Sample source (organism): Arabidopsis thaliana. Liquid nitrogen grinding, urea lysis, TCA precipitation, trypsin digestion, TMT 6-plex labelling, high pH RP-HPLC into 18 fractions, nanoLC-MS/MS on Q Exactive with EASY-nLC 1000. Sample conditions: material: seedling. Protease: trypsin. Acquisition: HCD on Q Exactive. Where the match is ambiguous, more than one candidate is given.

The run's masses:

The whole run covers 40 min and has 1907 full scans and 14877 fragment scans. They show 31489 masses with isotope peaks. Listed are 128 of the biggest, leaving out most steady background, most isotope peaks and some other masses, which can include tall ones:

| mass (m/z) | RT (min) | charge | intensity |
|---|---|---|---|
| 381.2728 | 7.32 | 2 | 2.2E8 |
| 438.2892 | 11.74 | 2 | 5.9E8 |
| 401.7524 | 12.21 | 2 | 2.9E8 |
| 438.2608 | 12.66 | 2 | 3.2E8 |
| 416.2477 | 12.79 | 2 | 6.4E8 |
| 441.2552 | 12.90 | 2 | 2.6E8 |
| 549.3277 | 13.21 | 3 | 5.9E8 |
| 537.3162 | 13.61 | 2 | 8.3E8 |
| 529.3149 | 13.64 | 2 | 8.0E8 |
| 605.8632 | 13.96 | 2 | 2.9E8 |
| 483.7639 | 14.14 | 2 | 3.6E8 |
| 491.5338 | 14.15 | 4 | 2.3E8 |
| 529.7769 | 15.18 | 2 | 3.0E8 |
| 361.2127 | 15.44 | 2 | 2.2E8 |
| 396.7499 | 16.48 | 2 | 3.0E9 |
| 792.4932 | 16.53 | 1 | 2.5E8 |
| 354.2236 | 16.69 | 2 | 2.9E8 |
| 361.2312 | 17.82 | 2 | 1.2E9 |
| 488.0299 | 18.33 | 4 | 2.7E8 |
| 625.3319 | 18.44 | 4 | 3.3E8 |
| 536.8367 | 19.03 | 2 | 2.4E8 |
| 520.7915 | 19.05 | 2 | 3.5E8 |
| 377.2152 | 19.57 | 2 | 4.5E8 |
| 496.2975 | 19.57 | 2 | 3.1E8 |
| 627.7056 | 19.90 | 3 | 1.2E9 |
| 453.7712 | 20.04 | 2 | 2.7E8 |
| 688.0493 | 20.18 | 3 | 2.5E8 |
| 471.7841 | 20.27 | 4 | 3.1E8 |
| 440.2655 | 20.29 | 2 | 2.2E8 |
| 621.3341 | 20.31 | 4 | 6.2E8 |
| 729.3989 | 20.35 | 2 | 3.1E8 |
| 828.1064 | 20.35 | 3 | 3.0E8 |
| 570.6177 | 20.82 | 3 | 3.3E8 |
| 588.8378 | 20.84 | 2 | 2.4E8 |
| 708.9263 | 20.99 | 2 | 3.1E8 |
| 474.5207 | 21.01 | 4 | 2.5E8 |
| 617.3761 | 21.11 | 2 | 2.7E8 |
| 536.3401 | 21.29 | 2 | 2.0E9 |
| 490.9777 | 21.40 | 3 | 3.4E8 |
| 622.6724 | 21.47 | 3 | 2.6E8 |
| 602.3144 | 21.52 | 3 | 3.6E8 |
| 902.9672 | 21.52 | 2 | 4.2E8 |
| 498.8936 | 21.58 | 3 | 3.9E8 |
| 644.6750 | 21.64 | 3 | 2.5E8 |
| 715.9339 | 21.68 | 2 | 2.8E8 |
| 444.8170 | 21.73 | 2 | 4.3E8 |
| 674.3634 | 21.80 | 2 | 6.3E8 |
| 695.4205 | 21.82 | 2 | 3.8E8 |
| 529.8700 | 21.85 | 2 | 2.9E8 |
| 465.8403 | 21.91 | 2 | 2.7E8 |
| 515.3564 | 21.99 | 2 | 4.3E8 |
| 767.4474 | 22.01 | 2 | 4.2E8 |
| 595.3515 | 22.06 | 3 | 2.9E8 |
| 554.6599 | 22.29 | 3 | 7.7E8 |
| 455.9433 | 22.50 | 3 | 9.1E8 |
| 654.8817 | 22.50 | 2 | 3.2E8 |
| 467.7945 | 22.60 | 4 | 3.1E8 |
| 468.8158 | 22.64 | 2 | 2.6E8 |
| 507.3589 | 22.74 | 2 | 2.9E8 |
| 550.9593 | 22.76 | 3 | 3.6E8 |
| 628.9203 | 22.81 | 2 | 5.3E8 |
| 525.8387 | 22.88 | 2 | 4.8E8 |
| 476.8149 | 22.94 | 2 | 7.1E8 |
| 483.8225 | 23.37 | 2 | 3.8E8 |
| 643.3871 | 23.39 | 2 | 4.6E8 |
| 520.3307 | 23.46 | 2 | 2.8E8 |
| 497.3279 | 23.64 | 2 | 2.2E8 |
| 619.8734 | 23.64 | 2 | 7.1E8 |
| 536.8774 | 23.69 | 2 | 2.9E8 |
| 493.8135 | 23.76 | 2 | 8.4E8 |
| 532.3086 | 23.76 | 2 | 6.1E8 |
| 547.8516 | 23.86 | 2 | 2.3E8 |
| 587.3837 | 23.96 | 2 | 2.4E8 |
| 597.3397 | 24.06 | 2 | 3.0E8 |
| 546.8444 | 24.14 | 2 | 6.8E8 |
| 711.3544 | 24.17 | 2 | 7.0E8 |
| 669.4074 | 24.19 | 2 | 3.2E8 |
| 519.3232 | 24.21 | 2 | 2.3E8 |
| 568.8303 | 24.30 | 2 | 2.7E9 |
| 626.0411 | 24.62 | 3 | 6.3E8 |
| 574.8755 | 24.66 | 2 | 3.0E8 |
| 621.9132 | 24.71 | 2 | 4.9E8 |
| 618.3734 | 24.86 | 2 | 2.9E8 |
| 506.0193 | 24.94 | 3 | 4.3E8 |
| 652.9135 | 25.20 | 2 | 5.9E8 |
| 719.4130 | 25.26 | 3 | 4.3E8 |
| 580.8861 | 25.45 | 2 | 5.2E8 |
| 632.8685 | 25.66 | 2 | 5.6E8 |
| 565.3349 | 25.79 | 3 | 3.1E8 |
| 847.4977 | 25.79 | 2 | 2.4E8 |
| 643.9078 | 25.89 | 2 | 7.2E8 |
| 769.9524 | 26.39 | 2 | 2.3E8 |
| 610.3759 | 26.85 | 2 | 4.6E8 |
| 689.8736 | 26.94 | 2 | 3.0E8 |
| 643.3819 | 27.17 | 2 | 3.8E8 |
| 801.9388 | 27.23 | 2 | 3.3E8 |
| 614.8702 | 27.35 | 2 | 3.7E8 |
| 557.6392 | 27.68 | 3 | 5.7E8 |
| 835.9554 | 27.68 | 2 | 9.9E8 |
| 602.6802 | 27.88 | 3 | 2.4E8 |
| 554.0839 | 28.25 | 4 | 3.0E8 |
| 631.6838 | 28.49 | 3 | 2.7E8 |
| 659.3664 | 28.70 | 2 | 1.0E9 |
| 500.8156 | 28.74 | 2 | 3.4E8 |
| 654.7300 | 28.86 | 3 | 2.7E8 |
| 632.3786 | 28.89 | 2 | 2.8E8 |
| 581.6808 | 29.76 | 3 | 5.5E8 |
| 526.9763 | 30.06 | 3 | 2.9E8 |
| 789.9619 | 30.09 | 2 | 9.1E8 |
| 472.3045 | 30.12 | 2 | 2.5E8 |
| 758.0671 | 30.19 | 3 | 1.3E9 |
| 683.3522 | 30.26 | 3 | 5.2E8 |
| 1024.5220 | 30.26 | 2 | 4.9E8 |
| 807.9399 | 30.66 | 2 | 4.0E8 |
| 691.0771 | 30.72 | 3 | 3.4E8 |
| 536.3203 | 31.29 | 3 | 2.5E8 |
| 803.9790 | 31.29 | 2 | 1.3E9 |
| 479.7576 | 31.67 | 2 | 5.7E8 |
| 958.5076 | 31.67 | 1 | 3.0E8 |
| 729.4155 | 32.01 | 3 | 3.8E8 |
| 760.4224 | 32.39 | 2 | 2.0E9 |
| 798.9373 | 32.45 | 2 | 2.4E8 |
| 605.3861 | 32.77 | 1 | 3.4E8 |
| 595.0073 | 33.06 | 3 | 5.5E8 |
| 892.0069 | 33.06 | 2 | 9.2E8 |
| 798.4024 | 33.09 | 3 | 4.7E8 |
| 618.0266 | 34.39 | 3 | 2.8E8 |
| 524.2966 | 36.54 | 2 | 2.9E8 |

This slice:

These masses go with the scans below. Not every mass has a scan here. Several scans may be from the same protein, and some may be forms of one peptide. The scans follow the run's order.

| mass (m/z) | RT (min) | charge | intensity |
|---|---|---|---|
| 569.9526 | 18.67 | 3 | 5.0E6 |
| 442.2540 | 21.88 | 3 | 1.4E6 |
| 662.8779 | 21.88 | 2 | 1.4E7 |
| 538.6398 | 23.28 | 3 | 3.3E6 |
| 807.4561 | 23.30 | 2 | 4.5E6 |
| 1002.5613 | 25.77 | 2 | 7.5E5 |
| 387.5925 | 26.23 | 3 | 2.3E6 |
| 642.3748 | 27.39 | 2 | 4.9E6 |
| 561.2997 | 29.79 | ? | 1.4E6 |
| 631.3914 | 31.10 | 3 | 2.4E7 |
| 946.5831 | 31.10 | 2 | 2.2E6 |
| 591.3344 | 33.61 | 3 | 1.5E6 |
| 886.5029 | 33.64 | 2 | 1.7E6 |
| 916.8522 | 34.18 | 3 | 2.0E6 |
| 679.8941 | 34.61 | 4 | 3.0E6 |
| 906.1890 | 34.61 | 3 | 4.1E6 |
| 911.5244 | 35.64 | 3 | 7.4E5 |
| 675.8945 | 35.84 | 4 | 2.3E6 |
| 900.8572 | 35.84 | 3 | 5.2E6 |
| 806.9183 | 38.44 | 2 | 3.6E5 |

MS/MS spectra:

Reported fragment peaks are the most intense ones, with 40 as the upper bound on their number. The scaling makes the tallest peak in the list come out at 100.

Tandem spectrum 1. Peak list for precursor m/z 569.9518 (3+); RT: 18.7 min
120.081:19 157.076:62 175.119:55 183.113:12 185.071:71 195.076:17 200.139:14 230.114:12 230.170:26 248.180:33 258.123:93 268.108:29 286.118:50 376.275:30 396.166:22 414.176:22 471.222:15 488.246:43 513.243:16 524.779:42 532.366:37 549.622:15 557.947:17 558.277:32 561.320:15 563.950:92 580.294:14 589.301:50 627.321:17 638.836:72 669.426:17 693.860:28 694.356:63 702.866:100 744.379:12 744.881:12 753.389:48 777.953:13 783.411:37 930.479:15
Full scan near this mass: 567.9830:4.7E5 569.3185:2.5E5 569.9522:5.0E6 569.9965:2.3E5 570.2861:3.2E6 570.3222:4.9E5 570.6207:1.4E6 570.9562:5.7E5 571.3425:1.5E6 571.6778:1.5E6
Peptide call: not identified

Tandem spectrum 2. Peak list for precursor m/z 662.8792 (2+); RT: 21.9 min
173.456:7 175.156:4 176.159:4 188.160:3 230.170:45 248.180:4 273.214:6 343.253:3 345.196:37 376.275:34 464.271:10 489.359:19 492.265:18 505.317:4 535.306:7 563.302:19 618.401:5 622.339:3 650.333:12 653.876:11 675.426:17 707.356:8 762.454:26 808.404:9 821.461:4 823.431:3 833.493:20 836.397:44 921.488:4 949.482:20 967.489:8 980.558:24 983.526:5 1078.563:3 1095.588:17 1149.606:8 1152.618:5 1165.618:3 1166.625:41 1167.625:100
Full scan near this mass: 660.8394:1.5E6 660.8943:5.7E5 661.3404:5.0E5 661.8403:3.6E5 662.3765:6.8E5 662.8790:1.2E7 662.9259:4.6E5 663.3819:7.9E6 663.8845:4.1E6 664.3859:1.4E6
Peptide call: [TMT6plex]-DFASGEIK[TMT6plex]
Certainty: firm
Fragment matches: 230.170 = tag ion | 345.196 = b1 | 376.275 = y1 | 464.271 = a2 | 489.359 = y2 | 492.265 = b2 | 535.306 = a3 | 563.302 = b3 | 618.401 = y3 | 622.339 = a4 | 650.333 = b4 | 653.876 = precursor-H2O++ | 675.426 = y4 | 707.356 = b5 | 762.454 = y5 | 808.404 = a6 | 833.493 = y6 | 836.397 = b6 | 921.488 = a7 | 949.482 = b7 | 980.558 = y7

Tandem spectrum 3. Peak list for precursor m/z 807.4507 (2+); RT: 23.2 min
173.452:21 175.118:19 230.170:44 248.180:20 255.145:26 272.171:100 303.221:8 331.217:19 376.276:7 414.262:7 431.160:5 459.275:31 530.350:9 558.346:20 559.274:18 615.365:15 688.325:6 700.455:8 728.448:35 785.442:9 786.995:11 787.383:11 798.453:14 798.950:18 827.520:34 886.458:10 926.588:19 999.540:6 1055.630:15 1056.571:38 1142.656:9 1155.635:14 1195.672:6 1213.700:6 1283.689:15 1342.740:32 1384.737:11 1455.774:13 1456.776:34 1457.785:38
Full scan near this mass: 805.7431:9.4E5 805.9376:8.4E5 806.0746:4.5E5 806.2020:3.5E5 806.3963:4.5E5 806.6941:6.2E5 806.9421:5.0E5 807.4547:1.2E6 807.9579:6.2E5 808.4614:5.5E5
Peptide call: [TMT6plex]-TQVGLVVESAEPR
Certainty: good
Fragment matches: 175.118 = y1 | 230.170 = tag ion | 255.145 = y2-NH3 | 272.171 = y2 | 303.221 = a1 | 331.217 = b1 | 459.275 = b2 | 530.350 = a3 | 558.346 = b3 | 559.274 = y5 | 615.365 = b4 | 688.325 = y6 | 700.455 = a5 | 728.448 = b5 | 787.383 = y7 | 798.453 = precursor-H2O++ | 798.950 = precursor-NH3++ | 827.520 = b6 | 886.458 = y8 | 926.588 = b7 | 999.540 = y9 | 1055.630 = b8 | 1056.571 = y10 | 1142.656 = b9 | 1155.635 = y11 | 1195.672 = b10-H2O | 1213.700 = b10 | 1283.689 = y12 | 1342.740 = b11

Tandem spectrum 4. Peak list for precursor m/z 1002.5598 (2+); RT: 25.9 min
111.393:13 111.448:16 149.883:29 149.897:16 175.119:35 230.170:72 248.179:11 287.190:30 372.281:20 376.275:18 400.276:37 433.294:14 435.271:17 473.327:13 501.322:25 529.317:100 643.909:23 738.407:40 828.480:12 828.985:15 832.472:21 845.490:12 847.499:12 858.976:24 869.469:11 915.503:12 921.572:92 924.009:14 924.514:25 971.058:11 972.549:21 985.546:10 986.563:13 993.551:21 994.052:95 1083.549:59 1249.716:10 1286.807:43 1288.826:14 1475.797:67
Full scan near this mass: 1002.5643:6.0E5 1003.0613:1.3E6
Peptide call: [TMT6plex]-GLEPENVDK[TMT6plex]EFLR
Certainty: firm
Fragment matches: 175.119 = y1 | 230.170 = tag ion | 287.190 = b1 | 372.281 = a2 | 400.276 = b2 | 435.271 = y3 | 501.322 = a3 | 529.317 = b3 | 738.407 = y10++ | 915.503 = b12++ | 921.572 = y5 | 993.551 = precursor-H2O++ | 994.052 = precursor-NH3++ | 1083.549 = b8 | 1249.716 = y8 | 1475.797 = y10

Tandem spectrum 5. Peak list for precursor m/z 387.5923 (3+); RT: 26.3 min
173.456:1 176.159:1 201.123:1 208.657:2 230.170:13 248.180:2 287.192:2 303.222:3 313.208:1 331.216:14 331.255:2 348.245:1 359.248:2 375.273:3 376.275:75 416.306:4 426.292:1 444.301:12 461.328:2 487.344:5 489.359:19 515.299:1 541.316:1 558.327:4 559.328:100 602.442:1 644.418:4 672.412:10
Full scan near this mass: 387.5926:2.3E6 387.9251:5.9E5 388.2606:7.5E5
Peptide call: unidentified

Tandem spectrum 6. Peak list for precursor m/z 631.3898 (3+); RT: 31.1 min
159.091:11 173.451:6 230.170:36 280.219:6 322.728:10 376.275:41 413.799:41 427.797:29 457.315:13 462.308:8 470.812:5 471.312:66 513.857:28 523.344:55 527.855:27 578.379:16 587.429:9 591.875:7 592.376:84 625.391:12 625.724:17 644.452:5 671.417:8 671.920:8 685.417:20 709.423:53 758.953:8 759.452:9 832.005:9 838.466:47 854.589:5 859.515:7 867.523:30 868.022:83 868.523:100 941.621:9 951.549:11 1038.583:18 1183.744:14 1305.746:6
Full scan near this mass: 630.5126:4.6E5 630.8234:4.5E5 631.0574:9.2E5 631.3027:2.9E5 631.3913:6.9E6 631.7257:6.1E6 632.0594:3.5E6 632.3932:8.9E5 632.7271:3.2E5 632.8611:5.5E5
Peptide call: [TMT6plex]-K[TMT6plex]GPISIEWFK[TMT6plex]
Certainty: firm
Fragment matches: 159.091 = imm(W) | 230.170 = tag ion | 322.728 = b2++ | 376.275 = y1 | 427.797 = b4++ | 462.308 = b5-H2O++ | 471.312 = b5++ | 523.344 = y2 | 527.855 = b6++ | 587.429 = b1 | 592.376 = b7++ | 625.391 = precursor-H2O+++ | 625.724 = precursor-H2O+++ 13C | 644.452 = b2 | 685.417 = b8++ | 709.423 = y3 | 758.953 = b9++ | 759.452 = b9++ 13C | 838.466 = y4 | 854.589 = b4 | 941.621 = b5 | 951.549 = y5 | 1038.583 = y6 | 1183.744 = b7 | 1305.746 = y9

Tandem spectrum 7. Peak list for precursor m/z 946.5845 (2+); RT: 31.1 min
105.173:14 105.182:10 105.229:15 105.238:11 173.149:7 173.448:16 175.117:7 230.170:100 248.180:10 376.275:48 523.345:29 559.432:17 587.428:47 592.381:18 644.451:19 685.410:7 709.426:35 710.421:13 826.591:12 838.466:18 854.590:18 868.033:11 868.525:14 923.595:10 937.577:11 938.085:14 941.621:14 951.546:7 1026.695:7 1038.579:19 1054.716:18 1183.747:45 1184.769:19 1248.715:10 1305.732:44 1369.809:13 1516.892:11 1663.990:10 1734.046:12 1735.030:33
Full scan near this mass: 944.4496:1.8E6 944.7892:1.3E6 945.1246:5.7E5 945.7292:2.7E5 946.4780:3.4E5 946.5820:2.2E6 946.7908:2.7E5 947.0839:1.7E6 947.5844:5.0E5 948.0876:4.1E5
Same neutral mass as scan 6, at another charge and at about the same time. The peaks in common include scan 6's b8++, y1, y2, y3, y4, y5, y6 and y9.
Peptide call: [TMT6plex]-K[TMT6plex]GPISIEWFK[TMT6plex]
Certainty: firm
Fragment matches: 230.170 = tag ion | 376.275 = y1 | 523.345 = y2 | 559.432 = a1 | 587.428 = b1 | 592.381 = b7++ | 644.451 = b2 | 685.410 = b8++ | 709.426 = y3 | 826.591 = a4 | 838.466 = y4 | 854.590 = b4 | 923.595 = b5-H2O | 937.577 = precursor-H2O++ | 938.085 = precursor-NH3++ | 941.621 = b5 | 951.546 = y5 | 1038.579 = y6 | 1054.716 = b6 | 1183.747 = b7 | 1248.715 = y8 | 1305.732 = y9 | 1369.809 = b8 | 1516.892 = b9

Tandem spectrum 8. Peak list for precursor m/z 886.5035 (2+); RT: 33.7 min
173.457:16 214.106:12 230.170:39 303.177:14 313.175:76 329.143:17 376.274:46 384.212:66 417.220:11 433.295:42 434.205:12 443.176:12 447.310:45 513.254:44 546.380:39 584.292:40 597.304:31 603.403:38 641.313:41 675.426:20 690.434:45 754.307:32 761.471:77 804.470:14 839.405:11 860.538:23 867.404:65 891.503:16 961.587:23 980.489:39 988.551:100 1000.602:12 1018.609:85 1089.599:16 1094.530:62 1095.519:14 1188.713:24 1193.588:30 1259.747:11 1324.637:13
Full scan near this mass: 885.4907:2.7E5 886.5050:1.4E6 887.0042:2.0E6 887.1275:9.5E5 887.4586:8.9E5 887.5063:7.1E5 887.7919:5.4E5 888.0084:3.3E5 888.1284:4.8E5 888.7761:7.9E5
Peptide call: [TMT6plex]-LFALIEQPVNNQR at M+1
Certainty: speculative
Other possibilities: [TMT6plex]-LFALIEQPVN[Deamidated]NQR (speculative); [TMT6plex]-ILFTLRYNSTGTR at M+1 (speculative)
Fragment matches under the best match: 230.170 = tag ion | 303.177 = y2 | 417.220 = y3 | 513.254 = y4-H2O

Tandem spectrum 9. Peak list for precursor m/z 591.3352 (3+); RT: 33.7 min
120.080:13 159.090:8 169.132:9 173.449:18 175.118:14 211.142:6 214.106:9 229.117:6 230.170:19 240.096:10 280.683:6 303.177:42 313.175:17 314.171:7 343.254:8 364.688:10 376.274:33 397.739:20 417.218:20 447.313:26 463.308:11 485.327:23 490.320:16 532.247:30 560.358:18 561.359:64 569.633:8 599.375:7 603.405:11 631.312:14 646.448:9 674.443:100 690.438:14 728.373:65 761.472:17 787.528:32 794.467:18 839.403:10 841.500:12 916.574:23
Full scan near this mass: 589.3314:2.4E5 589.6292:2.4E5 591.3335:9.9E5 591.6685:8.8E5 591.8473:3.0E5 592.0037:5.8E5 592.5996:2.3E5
Peptide call: [TMT6plex]-LFALIEQPVNN[Deamidated]QR
Certainty: tentative
Other possibilities: [TMT6plex]-LFALIEQPVN[Deamidated]NQR (tentative)
Too few site-determining ions to place the modification firmly.
Fragment matches under the best match: 120.080 = imm(F) | 175.118 = y1 | 230.170 = tag ion | 303.177 = y2 | 343.254 = b1 | 364.688 = y6++ | 490.320 = b2 | 532.247 = y4 | 561.359 = b3 | 631.312 = y5 | 646.448 = a4 | 674.443 = b4 | 728.373 = y6 | 787.528 = b5 | 839.403 = y7-NH3 | 916.574 = b6

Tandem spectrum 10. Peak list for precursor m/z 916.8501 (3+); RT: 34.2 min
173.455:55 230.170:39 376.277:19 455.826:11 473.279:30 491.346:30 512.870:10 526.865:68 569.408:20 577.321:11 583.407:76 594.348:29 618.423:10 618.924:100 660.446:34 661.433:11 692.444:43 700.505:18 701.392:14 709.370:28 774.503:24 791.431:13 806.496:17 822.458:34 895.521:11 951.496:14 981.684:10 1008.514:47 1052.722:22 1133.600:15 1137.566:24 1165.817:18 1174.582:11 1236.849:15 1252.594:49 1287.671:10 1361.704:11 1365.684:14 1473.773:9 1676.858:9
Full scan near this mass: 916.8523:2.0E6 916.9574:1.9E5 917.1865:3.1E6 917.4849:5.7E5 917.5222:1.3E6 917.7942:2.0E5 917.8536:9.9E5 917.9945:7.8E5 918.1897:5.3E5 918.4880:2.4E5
Peptide call: [TMT6plex]-IK[TMT6plex]PLAALAM[Oxidation]IDEGELDW[Dioxidation]K[TMT6plex]
Certainty: good
Fragment matches: 230.170 = tag ion | 376.277 = y1 | 455.826 = b4++ | 491.346 = b5++ | 526.865 = b6++ | 577.321 = y2-NH3 | 583.407 = b7++ | 594.348 = y2 | 618.924 = b8++ | 692.444 = b9++ | 700.505 = b2 | 709.370 = y3 | 806.496 = b11++ | 822.458 = y4 | 895.521 = precursor-CH4SO+++ | 951.496 = y5 | 981.684 = b5 | 1008.514 = y6 | 1052.722 = b6 | 1137.566 = y7 | 1165.817 = b7 | 1236.849 = b8 | 1252.594 = y8 | 1365.684 = y9

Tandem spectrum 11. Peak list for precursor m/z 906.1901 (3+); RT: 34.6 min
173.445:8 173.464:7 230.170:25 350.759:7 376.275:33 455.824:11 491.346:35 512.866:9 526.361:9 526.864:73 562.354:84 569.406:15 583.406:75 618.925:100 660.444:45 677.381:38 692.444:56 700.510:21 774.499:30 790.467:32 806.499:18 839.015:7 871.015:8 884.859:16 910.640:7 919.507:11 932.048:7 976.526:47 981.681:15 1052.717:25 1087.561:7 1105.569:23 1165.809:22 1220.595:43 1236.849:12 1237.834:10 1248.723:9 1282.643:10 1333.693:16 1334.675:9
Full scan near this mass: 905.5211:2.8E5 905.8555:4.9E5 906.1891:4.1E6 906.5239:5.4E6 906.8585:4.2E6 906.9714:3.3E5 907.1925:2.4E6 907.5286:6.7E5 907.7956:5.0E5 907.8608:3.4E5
Against scan 10, the neutral mass is about 31.98 Da lighter. The peaks in common include that scan's b6++, b7, b7++, b8, b8++, b9++, b11++ and y1. Shifted by that mass: scan 10's y2 to 562.354, y3 to 677.381, y4 to 790.467, y5 to 919.507, y6 to 976.526.
Peptide call: [TMT6plex]-IK[TMT6plex]PLAALAM[Oxidation]IDEGELDWK[TMT6plex]
Certainty: firm
Fragment matches: 230.170 = tag ion | 350.759 = b2++ | 376.275 = y1 | 455.824 = b4++ | 491.346 = b5++ | 526.864 = b6++ | 562.354 = y2 | 583.406 = b7++ | 618.925 = b8++ | 677.381 = y3 | 692.444 = b9++ | 700.510 = b2 | 790.467 = y4 | 806.499 = b11++ | 871.015 = b12++ | 884.859 = precursor-CH4SO+++ | 910.640 = b4 | 919.507 = y5 | 976.526 = y6 | 981.681 = b5 | 1052.717 = b6 | 1087.561 = y7-H2O | 1105.569 = y7 | 1165.809 = b7 | 1220.595 = y8 | 1236.849 = b8 | 1333.693 = y9

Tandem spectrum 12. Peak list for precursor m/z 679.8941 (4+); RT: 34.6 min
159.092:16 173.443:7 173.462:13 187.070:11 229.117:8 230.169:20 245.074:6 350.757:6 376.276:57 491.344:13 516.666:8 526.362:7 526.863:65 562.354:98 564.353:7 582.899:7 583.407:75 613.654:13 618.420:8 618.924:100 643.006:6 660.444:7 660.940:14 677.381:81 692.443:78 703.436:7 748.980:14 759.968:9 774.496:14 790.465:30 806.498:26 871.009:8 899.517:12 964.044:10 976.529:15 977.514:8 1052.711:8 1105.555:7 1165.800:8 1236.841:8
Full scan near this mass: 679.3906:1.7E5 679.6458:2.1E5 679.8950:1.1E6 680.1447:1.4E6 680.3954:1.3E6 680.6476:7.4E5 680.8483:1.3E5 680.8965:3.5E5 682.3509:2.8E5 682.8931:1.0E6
Same neutral mass as scan 11, at another charge and at about the same time. Shared peaks include that scan's b11++, b12++, y1, y2, y3, y4, y6 and y7.
Peptide call: [TMT6plex]-IK[TMT6plex]PLAALAM[Oxidation]IDEGELDWK[TMT6plex]
Certainty: firm
Fragment matches: 159.092 = imm(W) | 187.070 = EG internal | 229.117 = ID internal | 230.169 = tag ion | 245.074 = DE internal | 350.757 = b2++ | 376.276 = y1 | 491.344 = b5++ | 526.863 = b6++ | 562.354 = y2 | 583.407 = b7++ | 618.924 = b8++ | 677.381 = y3 | 692.443 = b9++ | 748.980 = b10++ | 790.465 = y4 | 806.498 = b11++ | 871.009 = b12++ | 899.517 = b13++ | 964.044 = b14++ | 976.529 = y6 | 1052.711 = b6 | 1105.555 = y7 | 1165.800 = b7 | 1236.841 = b8

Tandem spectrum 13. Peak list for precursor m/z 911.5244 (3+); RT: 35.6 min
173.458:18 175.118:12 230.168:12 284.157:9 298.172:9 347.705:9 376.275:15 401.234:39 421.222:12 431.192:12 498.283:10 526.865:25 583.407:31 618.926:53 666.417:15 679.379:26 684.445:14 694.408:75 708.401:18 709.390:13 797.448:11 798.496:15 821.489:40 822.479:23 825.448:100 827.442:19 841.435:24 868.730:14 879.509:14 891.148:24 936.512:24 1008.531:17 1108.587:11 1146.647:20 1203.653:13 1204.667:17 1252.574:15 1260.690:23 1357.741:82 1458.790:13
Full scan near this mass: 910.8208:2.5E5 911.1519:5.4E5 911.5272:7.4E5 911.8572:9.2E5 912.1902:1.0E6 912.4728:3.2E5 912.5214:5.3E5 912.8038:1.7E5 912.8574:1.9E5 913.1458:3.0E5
Peptide call: [TMT6plex]-IK[TMT6plex]PLAALAMIDEGELDW[Dioxidation]K[TMT6plex]
Certainty: speculative
Fragment matches: 230.168 = tag ion | 376.275 = y1 | 526.865 = b6++ | 583.407 = b7++ | 618.926 = b8++ | 684.445 = b9++ | 798.496 = b11++

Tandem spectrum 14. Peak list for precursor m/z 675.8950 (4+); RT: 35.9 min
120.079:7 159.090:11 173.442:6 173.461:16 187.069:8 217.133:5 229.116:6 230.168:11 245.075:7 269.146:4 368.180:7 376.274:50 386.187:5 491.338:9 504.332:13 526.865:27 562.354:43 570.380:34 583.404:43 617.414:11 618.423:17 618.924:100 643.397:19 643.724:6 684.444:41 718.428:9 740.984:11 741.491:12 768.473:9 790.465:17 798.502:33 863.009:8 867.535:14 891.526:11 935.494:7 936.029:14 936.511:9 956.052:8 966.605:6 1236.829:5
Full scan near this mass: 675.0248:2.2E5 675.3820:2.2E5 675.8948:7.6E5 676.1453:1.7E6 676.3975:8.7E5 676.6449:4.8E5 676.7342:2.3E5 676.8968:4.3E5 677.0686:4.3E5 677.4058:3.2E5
Against scan 12, this peptide measures about 16.00 Da lighter. Recurring here: scan 12's b5++, b6++, b7++, b8, b8++, y1, y2 and y4. Shifted by that mass, divided by the ion's charge: that scan's b9++ to 684.444, b10++ to 740.984, b11++ to 798.502, b12++ to 863.009, b13++ to 891.526.
Peptide call: [TMT6plex]-IK[TMT6plex]PLAALAMIDEGELDWK[TMT6plex]
Certainty: firm
Fragment matches: 159.090 = imm(W) | 187.069 = EG internal | 229.116 = ID internal | 230.168 = tag ion | 245.075 = DE internal | 376.274 = y1 | 491.338 = b5++ | 526.865 = b6++ | 562.354 = y2 | 583.404 = b7++ | 618.924 = b8++ | 684.444 = b9++ | 740.984 = b10++ | 741.491 = b10++ 13C | 790.465 = y4 | 798.502 = b11++ | 863.009 = b12++ | 891.526 = b13++ | 956.052 = b14++ | 1236.829 = b8

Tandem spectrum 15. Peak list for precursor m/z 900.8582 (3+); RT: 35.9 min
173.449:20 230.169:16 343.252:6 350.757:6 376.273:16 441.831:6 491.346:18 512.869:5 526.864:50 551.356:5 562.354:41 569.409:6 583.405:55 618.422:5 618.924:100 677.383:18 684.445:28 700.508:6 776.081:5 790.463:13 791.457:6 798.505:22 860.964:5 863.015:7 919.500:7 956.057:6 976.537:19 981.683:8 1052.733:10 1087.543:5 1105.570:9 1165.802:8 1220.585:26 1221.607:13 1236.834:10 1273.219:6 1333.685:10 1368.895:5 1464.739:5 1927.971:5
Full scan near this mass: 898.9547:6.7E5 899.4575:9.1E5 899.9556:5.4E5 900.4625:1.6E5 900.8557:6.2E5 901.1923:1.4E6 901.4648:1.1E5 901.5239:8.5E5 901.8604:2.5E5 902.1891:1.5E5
Same neutral mass as scan 14, in a different charge state and at about the same time. Recurring here: that scan's b8++, b9++, b11++, b12++, b14++, y1, y2 and y4.
Peptide call: [TMT6plex]-IK[TMT6plex]PLAALAMIDEGELDWK[TMT6plex]
Certainty: firm
Fragment matches: 230.169 = tag ion | 343.252 = b1 | 350.757 = b2++ | 376.273 = y1 | 491.346 = b5++ | 526.864 = b6++ | 562.354 = y2 | 583.405 = b7++ | 618.924 = b8++ | 677.383 = y3 | 684.445 = b9++ | 700.508 = b2 | 790.463 = y4 | 798.505 = b11++ | 863.015 = b12++ | 919.500 = y5 | 956.057 = b14++ | 976.537 = y6 | 981.683 = b5 | 1052.733 = b6 | 1087.543 = y7-H2O | 1105.570 = y7 | 1165.802 = b7 | 1220.585 = y8 | 1236.834 = b8 | 1333.685 = y9 | 1464.739 = y10

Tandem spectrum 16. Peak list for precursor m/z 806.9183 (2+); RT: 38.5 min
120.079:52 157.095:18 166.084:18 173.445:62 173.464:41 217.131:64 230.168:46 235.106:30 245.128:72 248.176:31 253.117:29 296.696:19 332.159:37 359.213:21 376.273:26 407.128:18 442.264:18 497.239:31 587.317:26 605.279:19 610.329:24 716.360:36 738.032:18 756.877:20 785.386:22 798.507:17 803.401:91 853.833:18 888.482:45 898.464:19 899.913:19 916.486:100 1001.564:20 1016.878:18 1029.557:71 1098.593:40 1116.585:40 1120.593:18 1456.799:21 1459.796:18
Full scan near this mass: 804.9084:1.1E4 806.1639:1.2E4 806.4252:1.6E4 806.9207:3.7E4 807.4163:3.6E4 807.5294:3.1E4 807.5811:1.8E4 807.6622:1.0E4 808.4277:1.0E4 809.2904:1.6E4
Peptide call: [TMT6plex]-ELDESLLSPFSF
Certainty: firm
Fragment matches: 120.079 = imm(F) | 166.084 = y1 | 217.131 = PF-CO internal | 230.168 = tag ion | 235.106 = y2-H2O | 245.128 = PF internal | 253.117 = y2 | 332.159 = SPF internal | 359.213 = b1 | 497.239 = y4 | 587.317 = b3 | 716.360 = b4 | 785.386 = b5-H2O | 803.401 = b5 | 888.482 = a6 | 898.464 = b6-H2O | 916.486 = b6 | 1001.564 = a7 | 1029.557 = b7 | 1098.593 = b8-H2O | 1116.585 = b8

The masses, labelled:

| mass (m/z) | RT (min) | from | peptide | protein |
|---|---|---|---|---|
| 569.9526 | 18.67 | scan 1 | not assigned | - |
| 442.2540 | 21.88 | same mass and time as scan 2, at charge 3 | [TMT6plex]-DFASGEIK[TMT6plex] | SPS2 (or a close relative) |
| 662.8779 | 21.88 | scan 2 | [TMT6plex]-DFASGEIK[TMT6plex] | SPS2 (or a close relative) |
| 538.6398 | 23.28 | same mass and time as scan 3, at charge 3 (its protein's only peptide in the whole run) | [TMT6plex]-TQVGLVVESAEPR | GLT1 (rests on one peptide) |
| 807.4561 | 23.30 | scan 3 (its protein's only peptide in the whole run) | [TMT6plex]-TQVGLVVESAEPR | GLT1 (rests on one peptide) |
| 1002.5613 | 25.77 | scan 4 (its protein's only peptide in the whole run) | [TMT6plex]-GLEPENVDK[TMT6plex]EFLR | PUR7 (rests on one peptide) |
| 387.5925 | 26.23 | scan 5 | not assigned | - |
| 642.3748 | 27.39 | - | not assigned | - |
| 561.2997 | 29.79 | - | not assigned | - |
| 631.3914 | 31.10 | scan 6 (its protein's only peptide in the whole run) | [TMT6plex]-K[TMT6plex]GPISIEWFK[TMT6plex] | ACS (rests on one peptide) |
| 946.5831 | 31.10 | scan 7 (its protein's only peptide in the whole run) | [TMT6plex]-K[TMT6plex]GPISIEWFK[TMT6plex] | ACS (rests on one peptide) |
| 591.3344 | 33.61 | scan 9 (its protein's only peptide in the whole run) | [TMT6plex]-LFALIEQPVNN[Deamidated]QR (site uncertain) | Ubiquitin-like domain-containing protein (A0A5S9YEY4) (rests on one peptide) |
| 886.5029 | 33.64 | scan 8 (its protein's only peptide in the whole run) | [TMT6plex]-LFALIEQPVNNQR at M+1 (only a guess) | Ubiquitin-like domain-containing protein (A0A5S9YEY4), if the peptide is right (rests on one peptide) |
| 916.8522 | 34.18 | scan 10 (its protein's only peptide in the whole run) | [TMT6plex]-IK[TMT6plex]PLAALAM[Oxidation]IDEGELDW[Dioxidation]K[TMT6plex] | PPA6 (rests on one peptide) |
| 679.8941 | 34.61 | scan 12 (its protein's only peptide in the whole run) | [TMT6plex]-IK[TMT6plex]PLAALAM[Oxidation]IDEGELDWK[TMT6plex] | PPA6 (rests on one peptide) |
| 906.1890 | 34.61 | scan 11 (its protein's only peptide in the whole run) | [TMT6plex]-IK[TMT6plex]PLAALAM[Oxidation]IDEGELDWK[TMT6plex] | PPA6 (rests on one peptide) |
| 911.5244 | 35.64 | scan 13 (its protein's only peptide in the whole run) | [TMT6plex]-IK[TMT6plex]PLAALAMIDEGELDW[Dioxidation]K[TMT6plex] (only a guess) | PPA6, if the peptide is right (rests on one peptide) |
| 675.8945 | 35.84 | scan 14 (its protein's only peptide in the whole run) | [TMT6plex]-IK[TMT6plex]PLAALAMIDEGELDWK[TMT6plex] | PPA6 (rests on one peptide) |
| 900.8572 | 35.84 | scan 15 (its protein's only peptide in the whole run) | [TMT6plex]-IK[TMT6plex]PLAALAMIDEGELDWK[TMT6plex] | PPA6 (rests on one peptide) |
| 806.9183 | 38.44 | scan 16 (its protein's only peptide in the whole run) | [TMT6plex]-ELDESLLSPFSF | NUP155 (rests on one peptide) |